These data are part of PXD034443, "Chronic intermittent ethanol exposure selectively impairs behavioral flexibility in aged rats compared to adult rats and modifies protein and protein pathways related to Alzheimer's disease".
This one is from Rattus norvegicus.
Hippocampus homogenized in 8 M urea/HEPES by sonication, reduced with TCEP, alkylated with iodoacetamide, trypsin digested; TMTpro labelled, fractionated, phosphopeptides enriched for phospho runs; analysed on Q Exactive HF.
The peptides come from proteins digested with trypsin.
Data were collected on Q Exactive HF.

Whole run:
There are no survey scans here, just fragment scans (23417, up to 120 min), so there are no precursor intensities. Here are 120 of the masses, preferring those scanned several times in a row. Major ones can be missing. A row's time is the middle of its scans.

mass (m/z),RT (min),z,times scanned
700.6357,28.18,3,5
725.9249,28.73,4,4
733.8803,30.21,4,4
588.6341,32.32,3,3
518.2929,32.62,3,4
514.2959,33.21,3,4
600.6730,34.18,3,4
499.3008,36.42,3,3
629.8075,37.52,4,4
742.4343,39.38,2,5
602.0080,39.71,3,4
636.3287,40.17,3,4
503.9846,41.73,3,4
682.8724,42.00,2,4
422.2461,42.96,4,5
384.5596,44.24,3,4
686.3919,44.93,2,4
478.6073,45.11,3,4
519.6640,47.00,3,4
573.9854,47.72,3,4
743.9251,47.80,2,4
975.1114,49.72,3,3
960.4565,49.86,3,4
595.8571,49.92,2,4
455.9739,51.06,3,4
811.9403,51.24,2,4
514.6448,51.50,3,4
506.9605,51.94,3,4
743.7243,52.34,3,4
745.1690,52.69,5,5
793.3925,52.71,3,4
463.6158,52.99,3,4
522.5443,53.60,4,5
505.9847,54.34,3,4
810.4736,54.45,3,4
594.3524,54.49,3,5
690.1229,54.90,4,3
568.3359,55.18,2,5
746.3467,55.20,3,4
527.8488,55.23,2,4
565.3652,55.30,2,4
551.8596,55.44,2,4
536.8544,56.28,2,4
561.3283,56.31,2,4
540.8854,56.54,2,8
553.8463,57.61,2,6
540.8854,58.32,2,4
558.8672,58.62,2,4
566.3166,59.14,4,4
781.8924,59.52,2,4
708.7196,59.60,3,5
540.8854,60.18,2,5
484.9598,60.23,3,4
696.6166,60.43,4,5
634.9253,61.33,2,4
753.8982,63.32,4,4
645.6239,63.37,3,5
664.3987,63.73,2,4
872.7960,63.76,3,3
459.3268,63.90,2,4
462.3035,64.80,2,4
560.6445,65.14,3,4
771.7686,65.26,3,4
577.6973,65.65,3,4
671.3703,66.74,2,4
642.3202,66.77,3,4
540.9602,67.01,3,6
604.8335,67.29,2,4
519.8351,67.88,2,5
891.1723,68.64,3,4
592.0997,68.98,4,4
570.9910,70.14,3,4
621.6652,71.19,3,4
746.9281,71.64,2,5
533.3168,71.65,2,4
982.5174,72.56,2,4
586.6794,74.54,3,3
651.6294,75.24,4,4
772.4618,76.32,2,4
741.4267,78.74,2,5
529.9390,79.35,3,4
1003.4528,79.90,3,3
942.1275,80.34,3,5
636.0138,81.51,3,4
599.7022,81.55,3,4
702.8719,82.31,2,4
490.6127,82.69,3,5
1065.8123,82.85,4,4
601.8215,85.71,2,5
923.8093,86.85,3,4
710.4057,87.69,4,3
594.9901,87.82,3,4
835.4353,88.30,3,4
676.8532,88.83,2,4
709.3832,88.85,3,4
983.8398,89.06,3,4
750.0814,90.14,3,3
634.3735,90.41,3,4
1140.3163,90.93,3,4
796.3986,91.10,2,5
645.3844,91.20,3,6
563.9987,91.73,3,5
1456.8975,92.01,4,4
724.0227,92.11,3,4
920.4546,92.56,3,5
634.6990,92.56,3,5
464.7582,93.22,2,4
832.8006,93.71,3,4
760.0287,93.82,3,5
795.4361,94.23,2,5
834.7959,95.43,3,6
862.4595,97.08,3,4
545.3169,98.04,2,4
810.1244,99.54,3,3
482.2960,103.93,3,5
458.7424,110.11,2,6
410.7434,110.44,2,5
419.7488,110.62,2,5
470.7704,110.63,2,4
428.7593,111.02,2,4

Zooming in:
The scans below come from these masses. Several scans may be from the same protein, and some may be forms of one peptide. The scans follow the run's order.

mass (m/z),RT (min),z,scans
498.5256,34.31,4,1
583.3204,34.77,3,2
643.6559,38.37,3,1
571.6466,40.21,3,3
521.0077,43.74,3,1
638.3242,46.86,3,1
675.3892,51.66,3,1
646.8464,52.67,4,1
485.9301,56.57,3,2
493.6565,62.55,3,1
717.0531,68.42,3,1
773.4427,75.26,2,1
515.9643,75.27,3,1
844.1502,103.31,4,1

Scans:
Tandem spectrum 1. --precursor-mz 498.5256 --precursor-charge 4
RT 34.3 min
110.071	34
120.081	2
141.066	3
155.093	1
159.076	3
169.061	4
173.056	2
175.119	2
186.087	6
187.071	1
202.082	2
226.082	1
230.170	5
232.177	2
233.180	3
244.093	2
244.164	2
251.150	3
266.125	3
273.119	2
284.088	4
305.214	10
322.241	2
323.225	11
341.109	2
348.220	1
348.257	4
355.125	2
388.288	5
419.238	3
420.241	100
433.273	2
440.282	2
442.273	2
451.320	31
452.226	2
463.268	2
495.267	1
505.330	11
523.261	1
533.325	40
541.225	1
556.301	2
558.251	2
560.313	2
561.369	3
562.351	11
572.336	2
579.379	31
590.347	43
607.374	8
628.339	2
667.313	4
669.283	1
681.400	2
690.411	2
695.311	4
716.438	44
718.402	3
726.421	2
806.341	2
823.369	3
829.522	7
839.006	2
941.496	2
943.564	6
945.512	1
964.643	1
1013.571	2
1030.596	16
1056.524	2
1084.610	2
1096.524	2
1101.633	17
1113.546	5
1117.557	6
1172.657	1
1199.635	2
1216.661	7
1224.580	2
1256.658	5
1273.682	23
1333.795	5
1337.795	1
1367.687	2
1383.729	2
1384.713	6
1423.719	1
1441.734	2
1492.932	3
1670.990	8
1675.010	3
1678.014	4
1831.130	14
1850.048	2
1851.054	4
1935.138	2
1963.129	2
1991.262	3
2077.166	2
Proposed peptides: {"[+304.2071]-DIGQGDASNLHQK[+304.2071]": "99%"}
Source protein: Large neutral amino acids transporter small subunit 1 (Slc7a5, Q63016)
Identified fragments: Imm-H at 110.071, int AS-H2O at 141.066, int AS at 159.076, int GD at 173.056, int GQ at 186.087, int DA at 187.071, int SN at 202.082, int GDA at 244.093, int LH at 251.150, int HQ at 266.125, int ASN at 273.119, cleaved tag at 305.214, b1 at 420.241, y1 at 451.320, int SNLH at 452.226, a2 at 505.330, b2 at 533.325, y2-H2O at 561.369, a3 at 562.351, b3-H2O at 572.336, y2 at 579.379, b3 at 590.347, y9-H2O++ at 628.339, a4 at 690.411, y3 at 716.438, b4 at 718.402, y4 at 829.522, y5 at 943.564, y6-NH3 at 1013.571, y6 at 1030.596, y7-NH3 at 1084.610, y7 at 1101.633, y8-NH3 at 1199.635, y8 at 1216.661, y9-NH3 at 1256.658, y9 at 1273.682, y10-H2O at 1383.729, y10-NH3 at 1384.713, y11-NH3 at 1441.734

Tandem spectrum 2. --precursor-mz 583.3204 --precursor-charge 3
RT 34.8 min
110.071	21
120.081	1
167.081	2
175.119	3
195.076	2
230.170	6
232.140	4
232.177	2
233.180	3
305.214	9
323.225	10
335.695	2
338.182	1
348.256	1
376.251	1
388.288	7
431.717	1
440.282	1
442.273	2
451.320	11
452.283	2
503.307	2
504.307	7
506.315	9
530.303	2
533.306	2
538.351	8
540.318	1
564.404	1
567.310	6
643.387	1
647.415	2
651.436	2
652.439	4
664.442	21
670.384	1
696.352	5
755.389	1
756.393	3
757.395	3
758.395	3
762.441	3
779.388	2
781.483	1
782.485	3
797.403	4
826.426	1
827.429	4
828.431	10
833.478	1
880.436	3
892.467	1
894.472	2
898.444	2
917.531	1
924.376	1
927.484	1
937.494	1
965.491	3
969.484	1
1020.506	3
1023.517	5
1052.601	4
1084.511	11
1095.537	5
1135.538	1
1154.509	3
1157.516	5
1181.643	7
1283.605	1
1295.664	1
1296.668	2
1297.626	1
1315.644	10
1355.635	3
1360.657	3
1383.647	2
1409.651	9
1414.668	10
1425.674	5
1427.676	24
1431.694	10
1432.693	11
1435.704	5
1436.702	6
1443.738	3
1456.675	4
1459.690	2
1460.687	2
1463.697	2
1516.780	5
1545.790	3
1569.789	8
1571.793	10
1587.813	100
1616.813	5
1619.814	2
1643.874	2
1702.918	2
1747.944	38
Proposed peptides: {"[+304.2071]-FDETTADGRK[+304.2071]": "99%"}
Source protein: Fatty acid-binding protein 5 (Fabp5, P55053)
Identified fragments: Imm-F at 120.081, cleaved tag at 305.214, y1 at 451.320, b1 at 452.283, b2 at 567.310, y3-NH3 at 647.415, y3 at 664.442, b3 at 696.352, y4-NH3 at 762.441, b4-H2O at 779.388, b4 at 797.403, y5-NH3 at 833.478, b5-H2O at 880.436, b5 at 898.444, b6 at 969.484, y7 at 1052.601, b7 at 1084.511, y8 at 1181.643, y9 at 1296.668, b9 at 1297.626, p at 1747.944

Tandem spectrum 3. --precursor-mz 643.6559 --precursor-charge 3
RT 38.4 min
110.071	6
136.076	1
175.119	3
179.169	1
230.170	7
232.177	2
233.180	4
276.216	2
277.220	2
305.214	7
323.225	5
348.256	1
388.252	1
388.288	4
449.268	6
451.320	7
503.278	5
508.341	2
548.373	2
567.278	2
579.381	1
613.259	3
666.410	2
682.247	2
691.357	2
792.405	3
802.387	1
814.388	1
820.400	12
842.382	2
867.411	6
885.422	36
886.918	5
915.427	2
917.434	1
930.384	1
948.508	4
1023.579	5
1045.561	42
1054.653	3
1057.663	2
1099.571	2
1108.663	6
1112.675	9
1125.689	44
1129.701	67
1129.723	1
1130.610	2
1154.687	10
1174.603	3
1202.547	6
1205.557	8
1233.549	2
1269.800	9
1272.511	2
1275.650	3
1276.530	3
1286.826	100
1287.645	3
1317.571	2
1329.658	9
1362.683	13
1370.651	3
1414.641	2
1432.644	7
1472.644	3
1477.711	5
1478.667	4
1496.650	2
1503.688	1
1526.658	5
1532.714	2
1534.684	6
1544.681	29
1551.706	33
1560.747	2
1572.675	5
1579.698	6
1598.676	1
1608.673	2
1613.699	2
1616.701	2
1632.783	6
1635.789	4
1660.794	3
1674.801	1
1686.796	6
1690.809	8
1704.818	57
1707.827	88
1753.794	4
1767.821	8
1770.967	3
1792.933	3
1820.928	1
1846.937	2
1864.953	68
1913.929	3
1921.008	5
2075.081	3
Proposed peptides: {"[+304.2071]-M[+15.9949]DSTEPPYSQK[+304.2071] + a sodium ion in place of a proton (+21.982 Da) (site open)": "40%"}
Source protein: Elongation factor 1-alpha 1 (Eef1a1, P62630), if the peptide is right
Identified fragments: Imm-Y at 136.076, cleaved tag at 305.214, y1 at 451.320, b2-CH4SO at 503.278, b2 at 567.278, y2 at 579.381, y3 at 666.410, b4-CH4SO at 691.357, b5-CH4SO at 842.382, y6 at 1023.579, y7 at 1174.603, y8 at 1275.650, y9 at 1362.683, b10-CH4SO at 1414.641, y10 at 1477.711

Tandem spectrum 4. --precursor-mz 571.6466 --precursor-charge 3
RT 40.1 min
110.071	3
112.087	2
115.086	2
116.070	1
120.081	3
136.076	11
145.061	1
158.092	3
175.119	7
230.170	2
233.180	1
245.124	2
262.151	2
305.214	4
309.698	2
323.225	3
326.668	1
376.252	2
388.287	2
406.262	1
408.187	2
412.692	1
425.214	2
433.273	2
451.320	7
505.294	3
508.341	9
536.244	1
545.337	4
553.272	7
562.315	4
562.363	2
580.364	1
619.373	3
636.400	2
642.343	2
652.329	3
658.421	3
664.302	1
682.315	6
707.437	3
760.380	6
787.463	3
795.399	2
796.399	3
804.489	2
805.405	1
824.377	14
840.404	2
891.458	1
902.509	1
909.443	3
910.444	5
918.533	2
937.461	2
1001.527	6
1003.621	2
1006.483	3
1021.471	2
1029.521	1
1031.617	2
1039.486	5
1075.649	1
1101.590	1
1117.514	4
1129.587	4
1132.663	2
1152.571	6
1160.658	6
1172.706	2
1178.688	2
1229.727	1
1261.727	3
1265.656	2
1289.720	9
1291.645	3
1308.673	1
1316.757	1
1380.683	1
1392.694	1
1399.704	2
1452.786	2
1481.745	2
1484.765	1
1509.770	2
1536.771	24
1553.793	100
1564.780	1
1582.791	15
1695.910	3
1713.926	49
Proposed peptides: {"[+304.2071]-TRLENLEQYSR": "99%"}
Source protein: Neuronal pentraxin-1 (Nptx1, P47971)
Identified fragments: Imm-R-NH3 at 112.087, Imm-Y at 136.076, y1-NH3 at 158.092, y1 at 175.119, y2-NH3 at 245.124, y2 at 262.151, cleaved tag at 305.214, b1 at 406.262, y3-NH3 at 408.187, y3 at 425.214, y4-NH3 at 536.244, b2-NH3 at 545.337, y4 at 553.272, b2 at 562.363, b3-NH3 at 658.421, y5-H2O at 664.302, y5 at 682.315, b4-NH3 at 787.463, y6 at 795.399, b4 at 804.489, y7 at 909.443, b5 at 918.533, a6 at 1003.621, b6 at 1031.617, a7 at 1132.663, b7 at 1160.658

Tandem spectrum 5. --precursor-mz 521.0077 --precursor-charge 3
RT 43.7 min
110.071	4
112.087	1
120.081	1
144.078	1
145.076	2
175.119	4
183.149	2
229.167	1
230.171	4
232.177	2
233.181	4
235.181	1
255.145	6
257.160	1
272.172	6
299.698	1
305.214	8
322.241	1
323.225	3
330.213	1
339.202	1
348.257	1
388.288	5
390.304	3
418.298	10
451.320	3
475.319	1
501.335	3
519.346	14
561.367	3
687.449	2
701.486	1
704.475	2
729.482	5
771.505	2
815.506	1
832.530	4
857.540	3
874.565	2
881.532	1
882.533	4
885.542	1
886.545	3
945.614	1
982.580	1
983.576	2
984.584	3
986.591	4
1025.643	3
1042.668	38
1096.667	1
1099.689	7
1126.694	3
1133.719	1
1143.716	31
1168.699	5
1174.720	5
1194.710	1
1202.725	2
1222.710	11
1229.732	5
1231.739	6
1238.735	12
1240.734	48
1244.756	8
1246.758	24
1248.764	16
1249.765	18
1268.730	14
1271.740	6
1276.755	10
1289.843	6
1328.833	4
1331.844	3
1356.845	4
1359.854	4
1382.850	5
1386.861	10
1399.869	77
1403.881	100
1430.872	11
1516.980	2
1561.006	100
Proposed peptides: {"[+304.2071]-ITPIQK[+304.2071]PR": "99%"}
Source protein: SWI/SNF-related matrix-associated actin-dependent regulator of chromatin subfamily A member 4 (Smarca4, Q8K1P7)
Identified fragments: Imm-R-NH3 at 112.087, y1 at 175.119, y2-NH3 at 255.145, y2 at 272.172, cleaved tag at 305.214, a1 at 390.304, b1 at 418.298, b2-H2O at 501.335, b2 at 519.346, y3-NH3 at 687.449, a4 at 701.486, y3 at 704.475, b4 at 729.482, y4-NH3 at 815.506, y4 at 832.530, b5 at 857.540, y5 at 945.614, y6-NH3 at 1025.643, y6 at 1042.668, y7-NH3 at 1126.694, y7 at 1143.716, b6 at 1289.843, p at 1561.006

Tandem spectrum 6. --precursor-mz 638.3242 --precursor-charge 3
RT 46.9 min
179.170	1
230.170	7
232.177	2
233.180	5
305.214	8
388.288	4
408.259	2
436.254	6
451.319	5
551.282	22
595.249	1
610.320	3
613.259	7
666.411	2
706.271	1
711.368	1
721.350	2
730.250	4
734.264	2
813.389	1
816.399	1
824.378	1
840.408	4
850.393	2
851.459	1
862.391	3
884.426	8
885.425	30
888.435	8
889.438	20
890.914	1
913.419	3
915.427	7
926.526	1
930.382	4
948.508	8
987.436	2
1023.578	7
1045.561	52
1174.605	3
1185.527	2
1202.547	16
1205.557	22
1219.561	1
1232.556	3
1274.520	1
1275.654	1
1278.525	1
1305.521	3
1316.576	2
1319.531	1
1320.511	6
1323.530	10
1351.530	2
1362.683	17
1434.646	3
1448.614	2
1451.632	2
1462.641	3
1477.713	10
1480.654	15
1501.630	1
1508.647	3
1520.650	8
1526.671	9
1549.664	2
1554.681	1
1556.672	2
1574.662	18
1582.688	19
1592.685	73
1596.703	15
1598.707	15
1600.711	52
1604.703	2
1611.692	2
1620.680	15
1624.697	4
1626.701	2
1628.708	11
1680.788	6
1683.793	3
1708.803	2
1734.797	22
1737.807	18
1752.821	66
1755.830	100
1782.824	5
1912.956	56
Proposed peptides: {"[+304.2071]-MDSTEPPYSQK[+304.2071] plus a sodium ion in place of a proton (+21.982 Da), site not determined": "40%"}
Source protein: Elongation factor 1-alpha 1 (Eef1a1, P62630), if the peptide is right
Identified fragments: cleaved tag at 305.214, a1 at 408.259, b1 at 436.254, y1 at 451.319, b2 at 551.282, a3 at 610.320, y3 at 666.411, b4-H2O at 721.350, y5 at 926.526, b6 at 987.436, y6 at 1023.578, y7 at 1174.605, y8 at 1275.654, b9-H2O at 1316.576, y9 at 1362.683, a10 at 1434.646, b10 at 1462.641, y10 at 1477.713, p at 1912.956

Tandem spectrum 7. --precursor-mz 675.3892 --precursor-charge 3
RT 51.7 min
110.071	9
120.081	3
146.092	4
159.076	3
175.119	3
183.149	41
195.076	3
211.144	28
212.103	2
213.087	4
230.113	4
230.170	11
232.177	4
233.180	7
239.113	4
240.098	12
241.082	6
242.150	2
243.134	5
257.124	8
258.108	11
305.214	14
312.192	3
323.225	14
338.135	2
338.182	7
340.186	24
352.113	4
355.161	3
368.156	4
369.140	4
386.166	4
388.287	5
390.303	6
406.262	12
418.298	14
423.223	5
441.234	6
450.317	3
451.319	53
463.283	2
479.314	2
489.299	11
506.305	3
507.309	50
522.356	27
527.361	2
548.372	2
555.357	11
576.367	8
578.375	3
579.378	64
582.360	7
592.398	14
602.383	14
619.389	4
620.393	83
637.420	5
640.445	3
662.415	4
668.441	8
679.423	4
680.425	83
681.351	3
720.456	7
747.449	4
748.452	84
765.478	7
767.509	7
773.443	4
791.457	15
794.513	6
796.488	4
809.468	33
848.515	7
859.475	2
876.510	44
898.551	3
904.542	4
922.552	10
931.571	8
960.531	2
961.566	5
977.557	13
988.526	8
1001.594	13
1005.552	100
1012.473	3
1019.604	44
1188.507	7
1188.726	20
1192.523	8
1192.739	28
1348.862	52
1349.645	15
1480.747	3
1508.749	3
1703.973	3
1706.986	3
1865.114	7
Proposed peptides: {"[+304.2071]-TTIQQEPLETGAK[+304.2071]": "99%"}
Source protein: YLP motif-containing protein 1 (Ylpm1, P0CB49)
Identified fragments: int TG at 159.076, int PL-CO at 183.149, int PL at 211.144, int TGA-H2O at 212.103, int TGA at 230.113, int QE-H2O at 240.098, int IQ at 242.150, int LE at 243.134, int QQ at 257.124, int QE at 258.108, cleaved tag at 305.214, int EPL at 340.186, int QEP at 355.161, int QQE-H2O at 368.156, int QQE at 386.166, b1 at 406.262, int PLET at 441.234, y1 at 451.319, a2 at 479.314, b2-H2O at 489.299, b2 at 507.309, y2 at 522.356, y3 at 579.378, a3 at 592.398, b3-H2O at 602.383, b3 at 620.393, y4-H2O at 662.415, y4 at 680.425, a4 at 720.456, b4 at 748.452, y5-H2O at 791.457, y5 at 809.468, a5 at 848.515, b5-NH3 at 859.475, b5 at 876.510, y6-H2O at 904.542, y6 at 922.552, a6 at 977.557, b6-NH3 at 988.526, y7-H2O at 1001.594, b6 at 1005.552, y7 at 1019.604

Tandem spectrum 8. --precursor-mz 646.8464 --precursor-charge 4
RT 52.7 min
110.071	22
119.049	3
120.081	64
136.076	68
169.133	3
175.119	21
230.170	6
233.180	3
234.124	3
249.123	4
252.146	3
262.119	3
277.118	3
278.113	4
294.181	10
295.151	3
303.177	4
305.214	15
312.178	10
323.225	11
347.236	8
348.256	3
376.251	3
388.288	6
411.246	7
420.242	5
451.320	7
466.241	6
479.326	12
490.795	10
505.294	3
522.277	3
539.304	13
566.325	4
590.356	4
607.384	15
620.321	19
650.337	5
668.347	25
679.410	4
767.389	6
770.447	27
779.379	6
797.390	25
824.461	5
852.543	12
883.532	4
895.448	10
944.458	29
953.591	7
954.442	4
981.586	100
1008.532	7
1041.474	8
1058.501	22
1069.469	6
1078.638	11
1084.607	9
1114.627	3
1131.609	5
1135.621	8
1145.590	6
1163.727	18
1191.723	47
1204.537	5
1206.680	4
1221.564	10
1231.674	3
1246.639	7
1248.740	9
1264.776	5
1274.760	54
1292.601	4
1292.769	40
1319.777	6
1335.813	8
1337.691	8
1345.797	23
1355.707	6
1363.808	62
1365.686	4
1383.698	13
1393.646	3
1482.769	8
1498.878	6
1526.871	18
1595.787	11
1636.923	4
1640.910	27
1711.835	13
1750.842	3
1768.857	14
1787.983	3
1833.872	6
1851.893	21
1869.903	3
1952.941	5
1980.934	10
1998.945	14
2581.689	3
Proposed peptides: {"[+304.2071]-DK[+304.2071]EPLTAYNFEEQVHR": "99%"}
Source protein: Multiple inositol polyphosphate phosphatase 1 (Minpp1, O35217)
Identified fragments: Imm-H at 110.071, Imm-F at 120.081, Imm-Y at 136.076, y1 at 175.119, int NF-CO at 234.124, int FE-CO at 249.123, int NF at 262.119, int FE at 277.118, int YN at 278.113, y2-NH3 at 295.151, cleaved tag at 305.214, y2 at 312.178, y3 at 411.246, b1 at 420.242, y4-NH3 at 522.277, y4 at 539.304, y5-H2O at 650.337, y5 at 668.347, y6-H2O at 779.379, y6 at 797.390, b2 at 852.543, y7 at 944.458, a3 at 953.591, b3 at 981.586, y8-NH3 at 1041.474, y8 at 1058.501, b4 at 1078.638, a5 at 1163.727, b5 at 1191.723, y9-NH3 at 1204.537, y9 at 1221.564, a6 at 1264.776, b6-H2O at 1274.760, y10 at 1292.601, b6 at 1292.769, a7 at 1335.813, b7-H2O at 1345.797, b7 at 1363.808, y11 at 1393.646, a8 at 1498.878, b8 at 1526.871, b9 at 1640.910, b10 at 1787.983

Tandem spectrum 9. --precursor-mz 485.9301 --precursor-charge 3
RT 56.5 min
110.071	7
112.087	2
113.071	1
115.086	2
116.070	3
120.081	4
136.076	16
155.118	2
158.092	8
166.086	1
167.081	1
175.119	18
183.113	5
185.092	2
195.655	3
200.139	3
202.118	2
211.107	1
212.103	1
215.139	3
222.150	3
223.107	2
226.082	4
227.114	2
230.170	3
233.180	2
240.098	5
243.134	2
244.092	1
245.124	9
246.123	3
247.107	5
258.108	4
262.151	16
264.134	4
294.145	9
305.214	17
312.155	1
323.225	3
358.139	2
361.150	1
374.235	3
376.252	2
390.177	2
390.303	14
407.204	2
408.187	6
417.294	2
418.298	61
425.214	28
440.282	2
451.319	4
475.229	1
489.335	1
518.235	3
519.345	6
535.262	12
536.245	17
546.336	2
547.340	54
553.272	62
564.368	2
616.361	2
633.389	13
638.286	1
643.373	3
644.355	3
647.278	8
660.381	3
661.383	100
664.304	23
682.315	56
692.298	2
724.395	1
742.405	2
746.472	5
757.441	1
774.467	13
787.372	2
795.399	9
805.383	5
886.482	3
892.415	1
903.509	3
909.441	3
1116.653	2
Compared with scan 4, the neutral mass is about 257.15 Da lighter. The peaks in common include scan 4's y1, y2, y3, y4, y5, y6 and y7. Shifted by that mass: scan 4's b4 to 547.340 (b2 here), b5 to 661.383 (b3 here), b6 to 774.467 (b4 here), b7 to 903.509 (b5 here).
Proposed peptides: {"[+304.2071]-LENLEQYSR": "99%"}
Source protein: Neuronal pentraxin-1 (Nptx1, P47971)
Identified fragments: Imm-R-NH3 at 112.087, Imm-Y at 136.076, y1-NH3 at 158.092, y1 at 175.119, int LE-CO at 215.139, int EN-H2O at 226.082, int EQ-H2O at 240.098, int LE at 243.134, int EN at 244.092, y2-NH3 at 245.124, int EQ at 258.108, y2 at 262.151, cleaved tag at 305.214, a1 at 390.303, y3-H2O at 407.204, y3-NH3 at 408.187, b1 at 418.298, y3 at 425.214, a2 at 519.345, y4-H2O at 535.262, y4-NH3 at 536.245, b2 at 547.340, y4 at 553.272, a3 at 633.389, b3-H2O at 643.373, b3-NH3 at 644.355, b3 at 661.383, y5-H2O at 664.304, y5 at 682.315, a4 at 746.472, b4-NH3 at 757.441, b4 at 774.467, y6 at 795.399, b5-NH3 at 886.482, y7-NH3 at 892.415, b5 at 903.509, y7 at 909.441

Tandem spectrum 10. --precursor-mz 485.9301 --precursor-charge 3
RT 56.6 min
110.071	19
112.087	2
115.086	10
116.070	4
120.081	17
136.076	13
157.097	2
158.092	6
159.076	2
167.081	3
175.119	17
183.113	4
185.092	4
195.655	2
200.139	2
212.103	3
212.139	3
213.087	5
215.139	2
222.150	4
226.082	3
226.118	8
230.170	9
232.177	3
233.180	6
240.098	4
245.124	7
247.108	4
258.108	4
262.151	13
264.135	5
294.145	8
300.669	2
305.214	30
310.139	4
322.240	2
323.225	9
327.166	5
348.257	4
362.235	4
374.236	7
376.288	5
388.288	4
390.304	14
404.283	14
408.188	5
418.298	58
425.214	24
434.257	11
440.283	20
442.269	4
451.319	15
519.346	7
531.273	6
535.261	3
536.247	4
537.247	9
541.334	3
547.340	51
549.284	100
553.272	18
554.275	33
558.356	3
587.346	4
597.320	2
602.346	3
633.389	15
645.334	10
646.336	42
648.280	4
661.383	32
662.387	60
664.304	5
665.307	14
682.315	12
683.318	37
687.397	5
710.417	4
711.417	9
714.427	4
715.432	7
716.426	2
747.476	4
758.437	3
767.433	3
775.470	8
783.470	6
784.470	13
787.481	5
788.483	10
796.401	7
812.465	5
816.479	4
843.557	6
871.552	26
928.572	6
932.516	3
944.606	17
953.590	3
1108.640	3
The same precursor as scan 9 and at about the same time. The peaks in common include that scan's b1, b2, b3, y1, y2, y3, y4 and y5.
Proposed peptides: {"[+304.2071]-LENLEQYSR": "99%"}
Source protein: Neuronal pentraxin-1 (Nptx1, P47971)
Identified fragments: Imm-R-NH3 at 112.087, Imm-Y at 136.076, y1-NH3 at 158.092, y1 at 175.119, y2-NH3 at 245.124, y2 at 262.151, cleaved tag at 305.214, a1 at 390.304, y3-NH3 at 408.188, b1 at 418.298, y3 at 425.214, a2 at 519.346, y4-H2O at 535.261, y4-NH3 at 536.247, b2 at 547.340, y4 at 553.272, a3 at 633.389, b3 at 661.383, y5-H2O at 664.304, y5 at 682.315

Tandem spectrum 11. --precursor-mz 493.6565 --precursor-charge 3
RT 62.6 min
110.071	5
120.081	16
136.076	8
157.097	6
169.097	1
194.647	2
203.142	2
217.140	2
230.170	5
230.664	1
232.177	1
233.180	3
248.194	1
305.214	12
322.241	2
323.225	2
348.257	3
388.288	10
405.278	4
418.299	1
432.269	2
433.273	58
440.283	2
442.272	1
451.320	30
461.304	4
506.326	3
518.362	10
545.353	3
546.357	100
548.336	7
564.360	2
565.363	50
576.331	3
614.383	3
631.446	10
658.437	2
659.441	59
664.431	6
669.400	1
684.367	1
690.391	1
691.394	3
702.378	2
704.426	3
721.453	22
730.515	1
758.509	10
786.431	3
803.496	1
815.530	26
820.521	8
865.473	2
Proposed peptides: {"[+304.2071]-QLIVGVNK[+304.2071]": "90%", "[+304.2071]-QILVGVNK[+304.2071]": "5%"}
The sequence fits with Ile and with Leu.
Source protein: Elongation factor 1-alpha 1 (Eef1a1, P62630) (or a close relative)
Identified fragments, taking the likeliest candidate: int VG at 157.097, cleaved tag at 305.214, a1 at 405.278, b1 at 433.273, y1 at 451.320, a2 at 518.362, b2 at 546.357, y2-NH3 at 548.336, y2 at 565.363, a3 at 631.446, b3 at 659.441, y3 at 664.431, y4-NH3 at 704.426, y4 at 721.453, a4 at 730.515, b4 at 758.509, y5-NH3 at 803.496, b5 at 815.530, y5 at 820.521

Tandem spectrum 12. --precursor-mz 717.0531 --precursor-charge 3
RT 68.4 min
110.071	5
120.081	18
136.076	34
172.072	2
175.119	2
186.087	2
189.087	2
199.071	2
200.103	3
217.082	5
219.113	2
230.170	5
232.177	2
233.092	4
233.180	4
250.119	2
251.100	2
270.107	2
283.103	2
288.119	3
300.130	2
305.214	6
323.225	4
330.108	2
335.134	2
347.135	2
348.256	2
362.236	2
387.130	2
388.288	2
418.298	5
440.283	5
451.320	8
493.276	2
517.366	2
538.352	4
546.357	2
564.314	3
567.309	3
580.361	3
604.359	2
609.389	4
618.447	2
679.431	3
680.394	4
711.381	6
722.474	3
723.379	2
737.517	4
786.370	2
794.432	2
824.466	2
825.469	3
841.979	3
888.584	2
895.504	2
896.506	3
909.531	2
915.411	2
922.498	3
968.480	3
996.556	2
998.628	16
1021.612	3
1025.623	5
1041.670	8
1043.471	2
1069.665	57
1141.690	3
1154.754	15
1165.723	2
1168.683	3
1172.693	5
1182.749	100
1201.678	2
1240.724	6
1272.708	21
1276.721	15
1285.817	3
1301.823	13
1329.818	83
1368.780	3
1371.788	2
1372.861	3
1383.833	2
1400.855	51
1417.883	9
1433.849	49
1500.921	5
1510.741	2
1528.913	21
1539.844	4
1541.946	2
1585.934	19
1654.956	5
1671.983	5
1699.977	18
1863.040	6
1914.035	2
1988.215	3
Proposed peptides: {"[+304.2071]-DFINQQADAYVEK[+304.2071]": "90%"}
Source protein: Secretogranin-3 (Scg3, P47868)
Identified fragments: Imm-F at 120.081, Imm-Y at 136.076, cleaved tag at 305.214, y1 at 451.320, b2 at 567.309, y2 at 580.361, y3 at 679.431, b3 at 680.394, p-NH3+++ at 711.381, b4 at 794.432, y4-NH3 at 825.469, y5-NH3 at 896.506, b5 at 922.498

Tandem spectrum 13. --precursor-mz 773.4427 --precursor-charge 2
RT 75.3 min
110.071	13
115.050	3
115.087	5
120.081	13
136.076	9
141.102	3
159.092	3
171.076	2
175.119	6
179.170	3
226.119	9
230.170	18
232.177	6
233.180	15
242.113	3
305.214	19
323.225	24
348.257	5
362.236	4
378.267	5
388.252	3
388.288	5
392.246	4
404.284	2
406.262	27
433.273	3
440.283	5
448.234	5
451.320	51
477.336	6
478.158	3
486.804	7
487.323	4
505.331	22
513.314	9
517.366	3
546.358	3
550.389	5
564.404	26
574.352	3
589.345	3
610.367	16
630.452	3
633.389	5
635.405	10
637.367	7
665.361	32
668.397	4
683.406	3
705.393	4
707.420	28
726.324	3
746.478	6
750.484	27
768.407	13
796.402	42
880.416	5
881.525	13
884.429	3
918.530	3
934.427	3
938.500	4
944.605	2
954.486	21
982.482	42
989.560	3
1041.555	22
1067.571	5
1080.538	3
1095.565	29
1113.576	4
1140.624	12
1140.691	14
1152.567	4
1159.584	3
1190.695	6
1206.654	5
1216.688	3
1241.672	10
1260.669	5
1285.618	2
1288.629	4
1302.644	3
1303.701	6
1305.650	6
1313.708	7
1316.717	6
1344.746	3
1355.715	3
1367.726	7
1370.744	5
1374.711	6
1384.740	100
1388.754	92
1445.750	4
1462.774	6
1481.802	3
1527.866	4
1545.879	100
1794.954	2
Proposed peptides: {"[+304.2071]-TVC[+57.0215]MWLK[+304.2071]": "99%"}
Source protein: Neuronal pentraxin-1 (Nptx1, P47971)
Identified fragments: Imm-W at 159.092, cleaved tag at 305.214, a1 at 378.267, b1 at 406.262, y1 at 451.320, a2 at 477.336, int C[+57.0215]MW at 478.158, b2-H2O at 487.323, b2 at 505.331, y2 at 564.404, a3 at 637.367, b3 at 665.361, y3 at 750.484, a4 at 768.407, b4 at 796.402, y4 at 881.525, a5 at 954.486, b5 at 982.482, y5 at 1041.555, a6 at 1067.571, b6 at 1095.565, y6 at 1140.624, p at 1545.879

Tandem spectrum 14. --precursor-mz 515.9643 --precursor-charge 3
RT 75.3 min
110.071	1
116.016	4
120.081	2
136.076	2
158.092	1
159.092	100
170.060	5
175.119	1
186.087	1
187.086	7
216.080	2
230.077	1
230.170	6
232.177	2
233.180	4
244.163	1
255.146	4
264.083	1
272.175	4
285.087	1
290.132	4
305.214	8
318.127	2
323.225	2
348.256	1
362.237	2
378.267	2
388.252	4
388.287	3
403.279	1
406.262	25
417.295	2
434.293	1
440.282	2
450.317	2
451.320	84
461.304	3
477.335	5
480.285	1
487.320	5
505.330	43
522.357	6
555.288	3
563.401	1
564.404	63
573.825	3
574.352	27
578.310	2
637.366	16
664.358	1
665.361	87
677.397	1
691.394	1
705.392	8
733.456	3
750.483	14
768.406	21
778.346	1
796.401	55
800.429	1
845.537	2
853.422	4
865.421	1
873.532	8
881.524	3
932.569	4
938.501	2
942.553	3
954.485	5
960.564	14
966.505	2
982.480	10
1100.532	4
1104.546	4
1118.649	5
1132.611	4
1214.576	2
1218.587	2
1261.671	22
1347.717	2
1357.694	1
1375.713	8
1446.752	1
Same neutral mass as scan 13, in a different charge state and at about the same time. Recurring here: that scan's b2, b3, b4, b5, y1, y2, y3 and y4.
Proposed peptides: {"[+304.2071]-TVC[+57.0215]MWLK[+304.2071]": "99%"}
Source protein: Neuronal pentraxin-1 (Nptx1, P47971)
Identified fragments: Imm-W at 159.092, int MW-CO at 290.132, cleaved tag at 305.214, int MW at 318.127, a1 at 378.267, b1 at 406.262, y1-NH3 at 434.293, y1 at 451.320, a2 at 477.335, b2-H2O at 487.320, b2 at 505.330, y2 at 564.404, a3 at 637.366, b3 at 665.361, y3-NH3 at 733.456, y3 at 750.483, a4 at 768.406, b4 at 796.401, y4 at 881.524, a5 at 954.485, b5 at 982.480

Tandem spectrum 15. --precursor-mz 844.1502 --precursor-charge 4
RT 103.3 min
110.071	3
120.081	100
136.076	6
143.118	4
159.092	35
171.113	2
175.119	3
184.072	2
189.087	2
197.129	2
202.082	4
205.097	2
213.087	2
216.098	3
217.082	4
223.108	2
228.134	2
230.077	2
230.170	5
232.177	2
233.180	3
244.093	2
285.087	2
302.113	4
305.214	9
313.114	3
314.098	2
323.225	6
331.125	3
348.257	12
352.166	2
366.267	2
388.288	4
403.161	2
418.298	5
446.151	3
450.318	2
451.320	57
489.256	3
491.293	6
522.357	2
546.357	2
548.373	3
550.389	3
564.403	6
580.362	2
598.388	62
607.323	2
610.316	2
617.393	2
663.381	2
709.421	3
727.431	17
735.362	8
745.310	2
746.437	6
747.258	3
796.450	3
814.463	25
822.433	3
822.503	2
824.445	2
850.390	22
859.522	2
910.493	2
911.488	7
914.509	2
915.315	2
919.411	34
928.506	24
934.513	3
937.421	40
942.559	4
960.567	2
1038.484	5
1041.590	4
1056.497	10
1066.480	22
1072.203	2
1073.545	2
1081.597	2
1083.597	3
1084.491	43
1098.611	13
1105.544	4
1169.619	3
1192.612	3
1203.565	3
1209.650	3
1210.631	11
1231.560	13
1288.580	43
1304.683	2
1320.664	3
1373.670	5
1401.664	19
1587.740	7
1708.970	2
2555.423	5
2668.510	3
Proposed peptides: {"[+304.2071]-WDEDSFFGLWDTNDDQGLNSEFK[+304.2071]": "99%"}
Source protein: YLP motif-containing protein 1 (Ylpm1, P0CB49)
Identified fragments: Imm-F at 120.081, int GL-CO at 143.118, Imm-W at 159.092, int GL at 171.113, int NS-H2O at 184.072, int DT-CO at 189.087, int NS at 202.082, int FG at 205.097, int TN at 216.098, int DT at 217.082, int LN at 228.134, int ND at 230.077, int DQ at 244.093, int WD at 302.113, cleaved tag at 305.214, int DTN-H2O at 313.114, int DTN at 331.125, int FFG at 352.166, int WDT at 403.161, int DTND at 446.151, y1 at 451.320, b1 at 491.293, y2 at 598.388, y3-H2O at 709.421, y3 at 727.431, b3 at 735.362, y4-H2O at 796.450, y4 at 814.463, b4 at 850.390, y5-H2O at 910.493, b5-H2O at 919.411, y5 at 928.506, b5 at 937.421, y6 at 1041.590, a6 at 1056.497, b6-H2O at 1066.480, b6 at 1084.491, y7 at 1098.611, a7 at 1203.565, y8-NH3 at 1209.650, b7 at 1231.560, b8 at 1288.580, a9 at 1373.670, b9 at 1401.664, b10 at 1587.740

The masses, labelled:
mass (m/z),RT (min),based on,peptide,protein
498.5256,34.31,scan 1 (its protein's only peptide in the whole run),[+304.2071]-DIGQGDASNLHQK[+304.2071],Slc7a5 (rests on one peptide)
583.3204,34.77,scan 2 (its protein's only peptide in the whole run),[+304.2071]-FDETTADGRK[+304.2071],Fabp5 (rests on one peptide)
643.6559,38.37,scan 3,[+304.2071]-M[+15.9949]DSTEPPYSQK[+304.2071] + a sodium ion in place of a proton (+21.982 Da) (site open) (only a guess),"Eef1a1, if the peptide is right"
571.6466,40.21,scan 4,[+304.2071]-TRLENLEQYSR,Nptx1
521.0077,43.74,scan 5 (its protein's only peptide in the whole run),[+304.2071]-ITPIQK[+304.2071]PR,Smarca4 (rests on one peptide)
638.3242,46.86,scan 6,[+304.2071]-MDSTEPPYSQK[+304.2071] + a sodium ion in place of a proton (+21.982 Da) (site open) (only a guess),"Eef1a1, if the peptide is right"
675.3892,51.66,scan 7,[+304.2071]-TTIQQEPLETGAK[+304.2071],Ylpm1
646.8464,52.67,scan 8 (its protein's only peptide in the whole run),[+304.2071]-DK[+304.2071]EPLTAYNFEEQVHR,Minpp1 (rests on one peptide)
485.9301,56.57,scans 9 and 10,[+304.2071]-LENLEQYSR,Nptx1
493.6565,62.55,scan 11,[+304.2071]-QLIVGVNK[+304.2071],Eef1a1 (or a close relative)
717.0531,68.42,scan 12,[+304.2071]-DFINQQADAYVEK[+304.2071],Scg3
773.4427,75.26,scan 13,[+304.2071]-TVC[+57.0215]MWLK[+304.2071],Nptx1
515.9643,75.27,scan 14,[+304.2071]-TVC[+57.0215]MWLK[+304.2071],Nptx1
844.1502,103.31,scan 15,[+304.2071]-WDEDSFFGLWDTNDDQGLNSEFK[+304.2071],Ylpm1

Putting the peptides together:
- Scans 4, 9, 10, 13 and 14: 3 peptides of Neuronal pentraxin-1 (Nptx1, P47971). These scans cover residues 142-152 and 254-260 of its 432 residues.
- Scans 7 and 15: 2 peptides of YLP motif-containing protein 1 (Ylpm1, P0CB49). These scans cover residues 210-222 and 808-830 of its 1376 residues.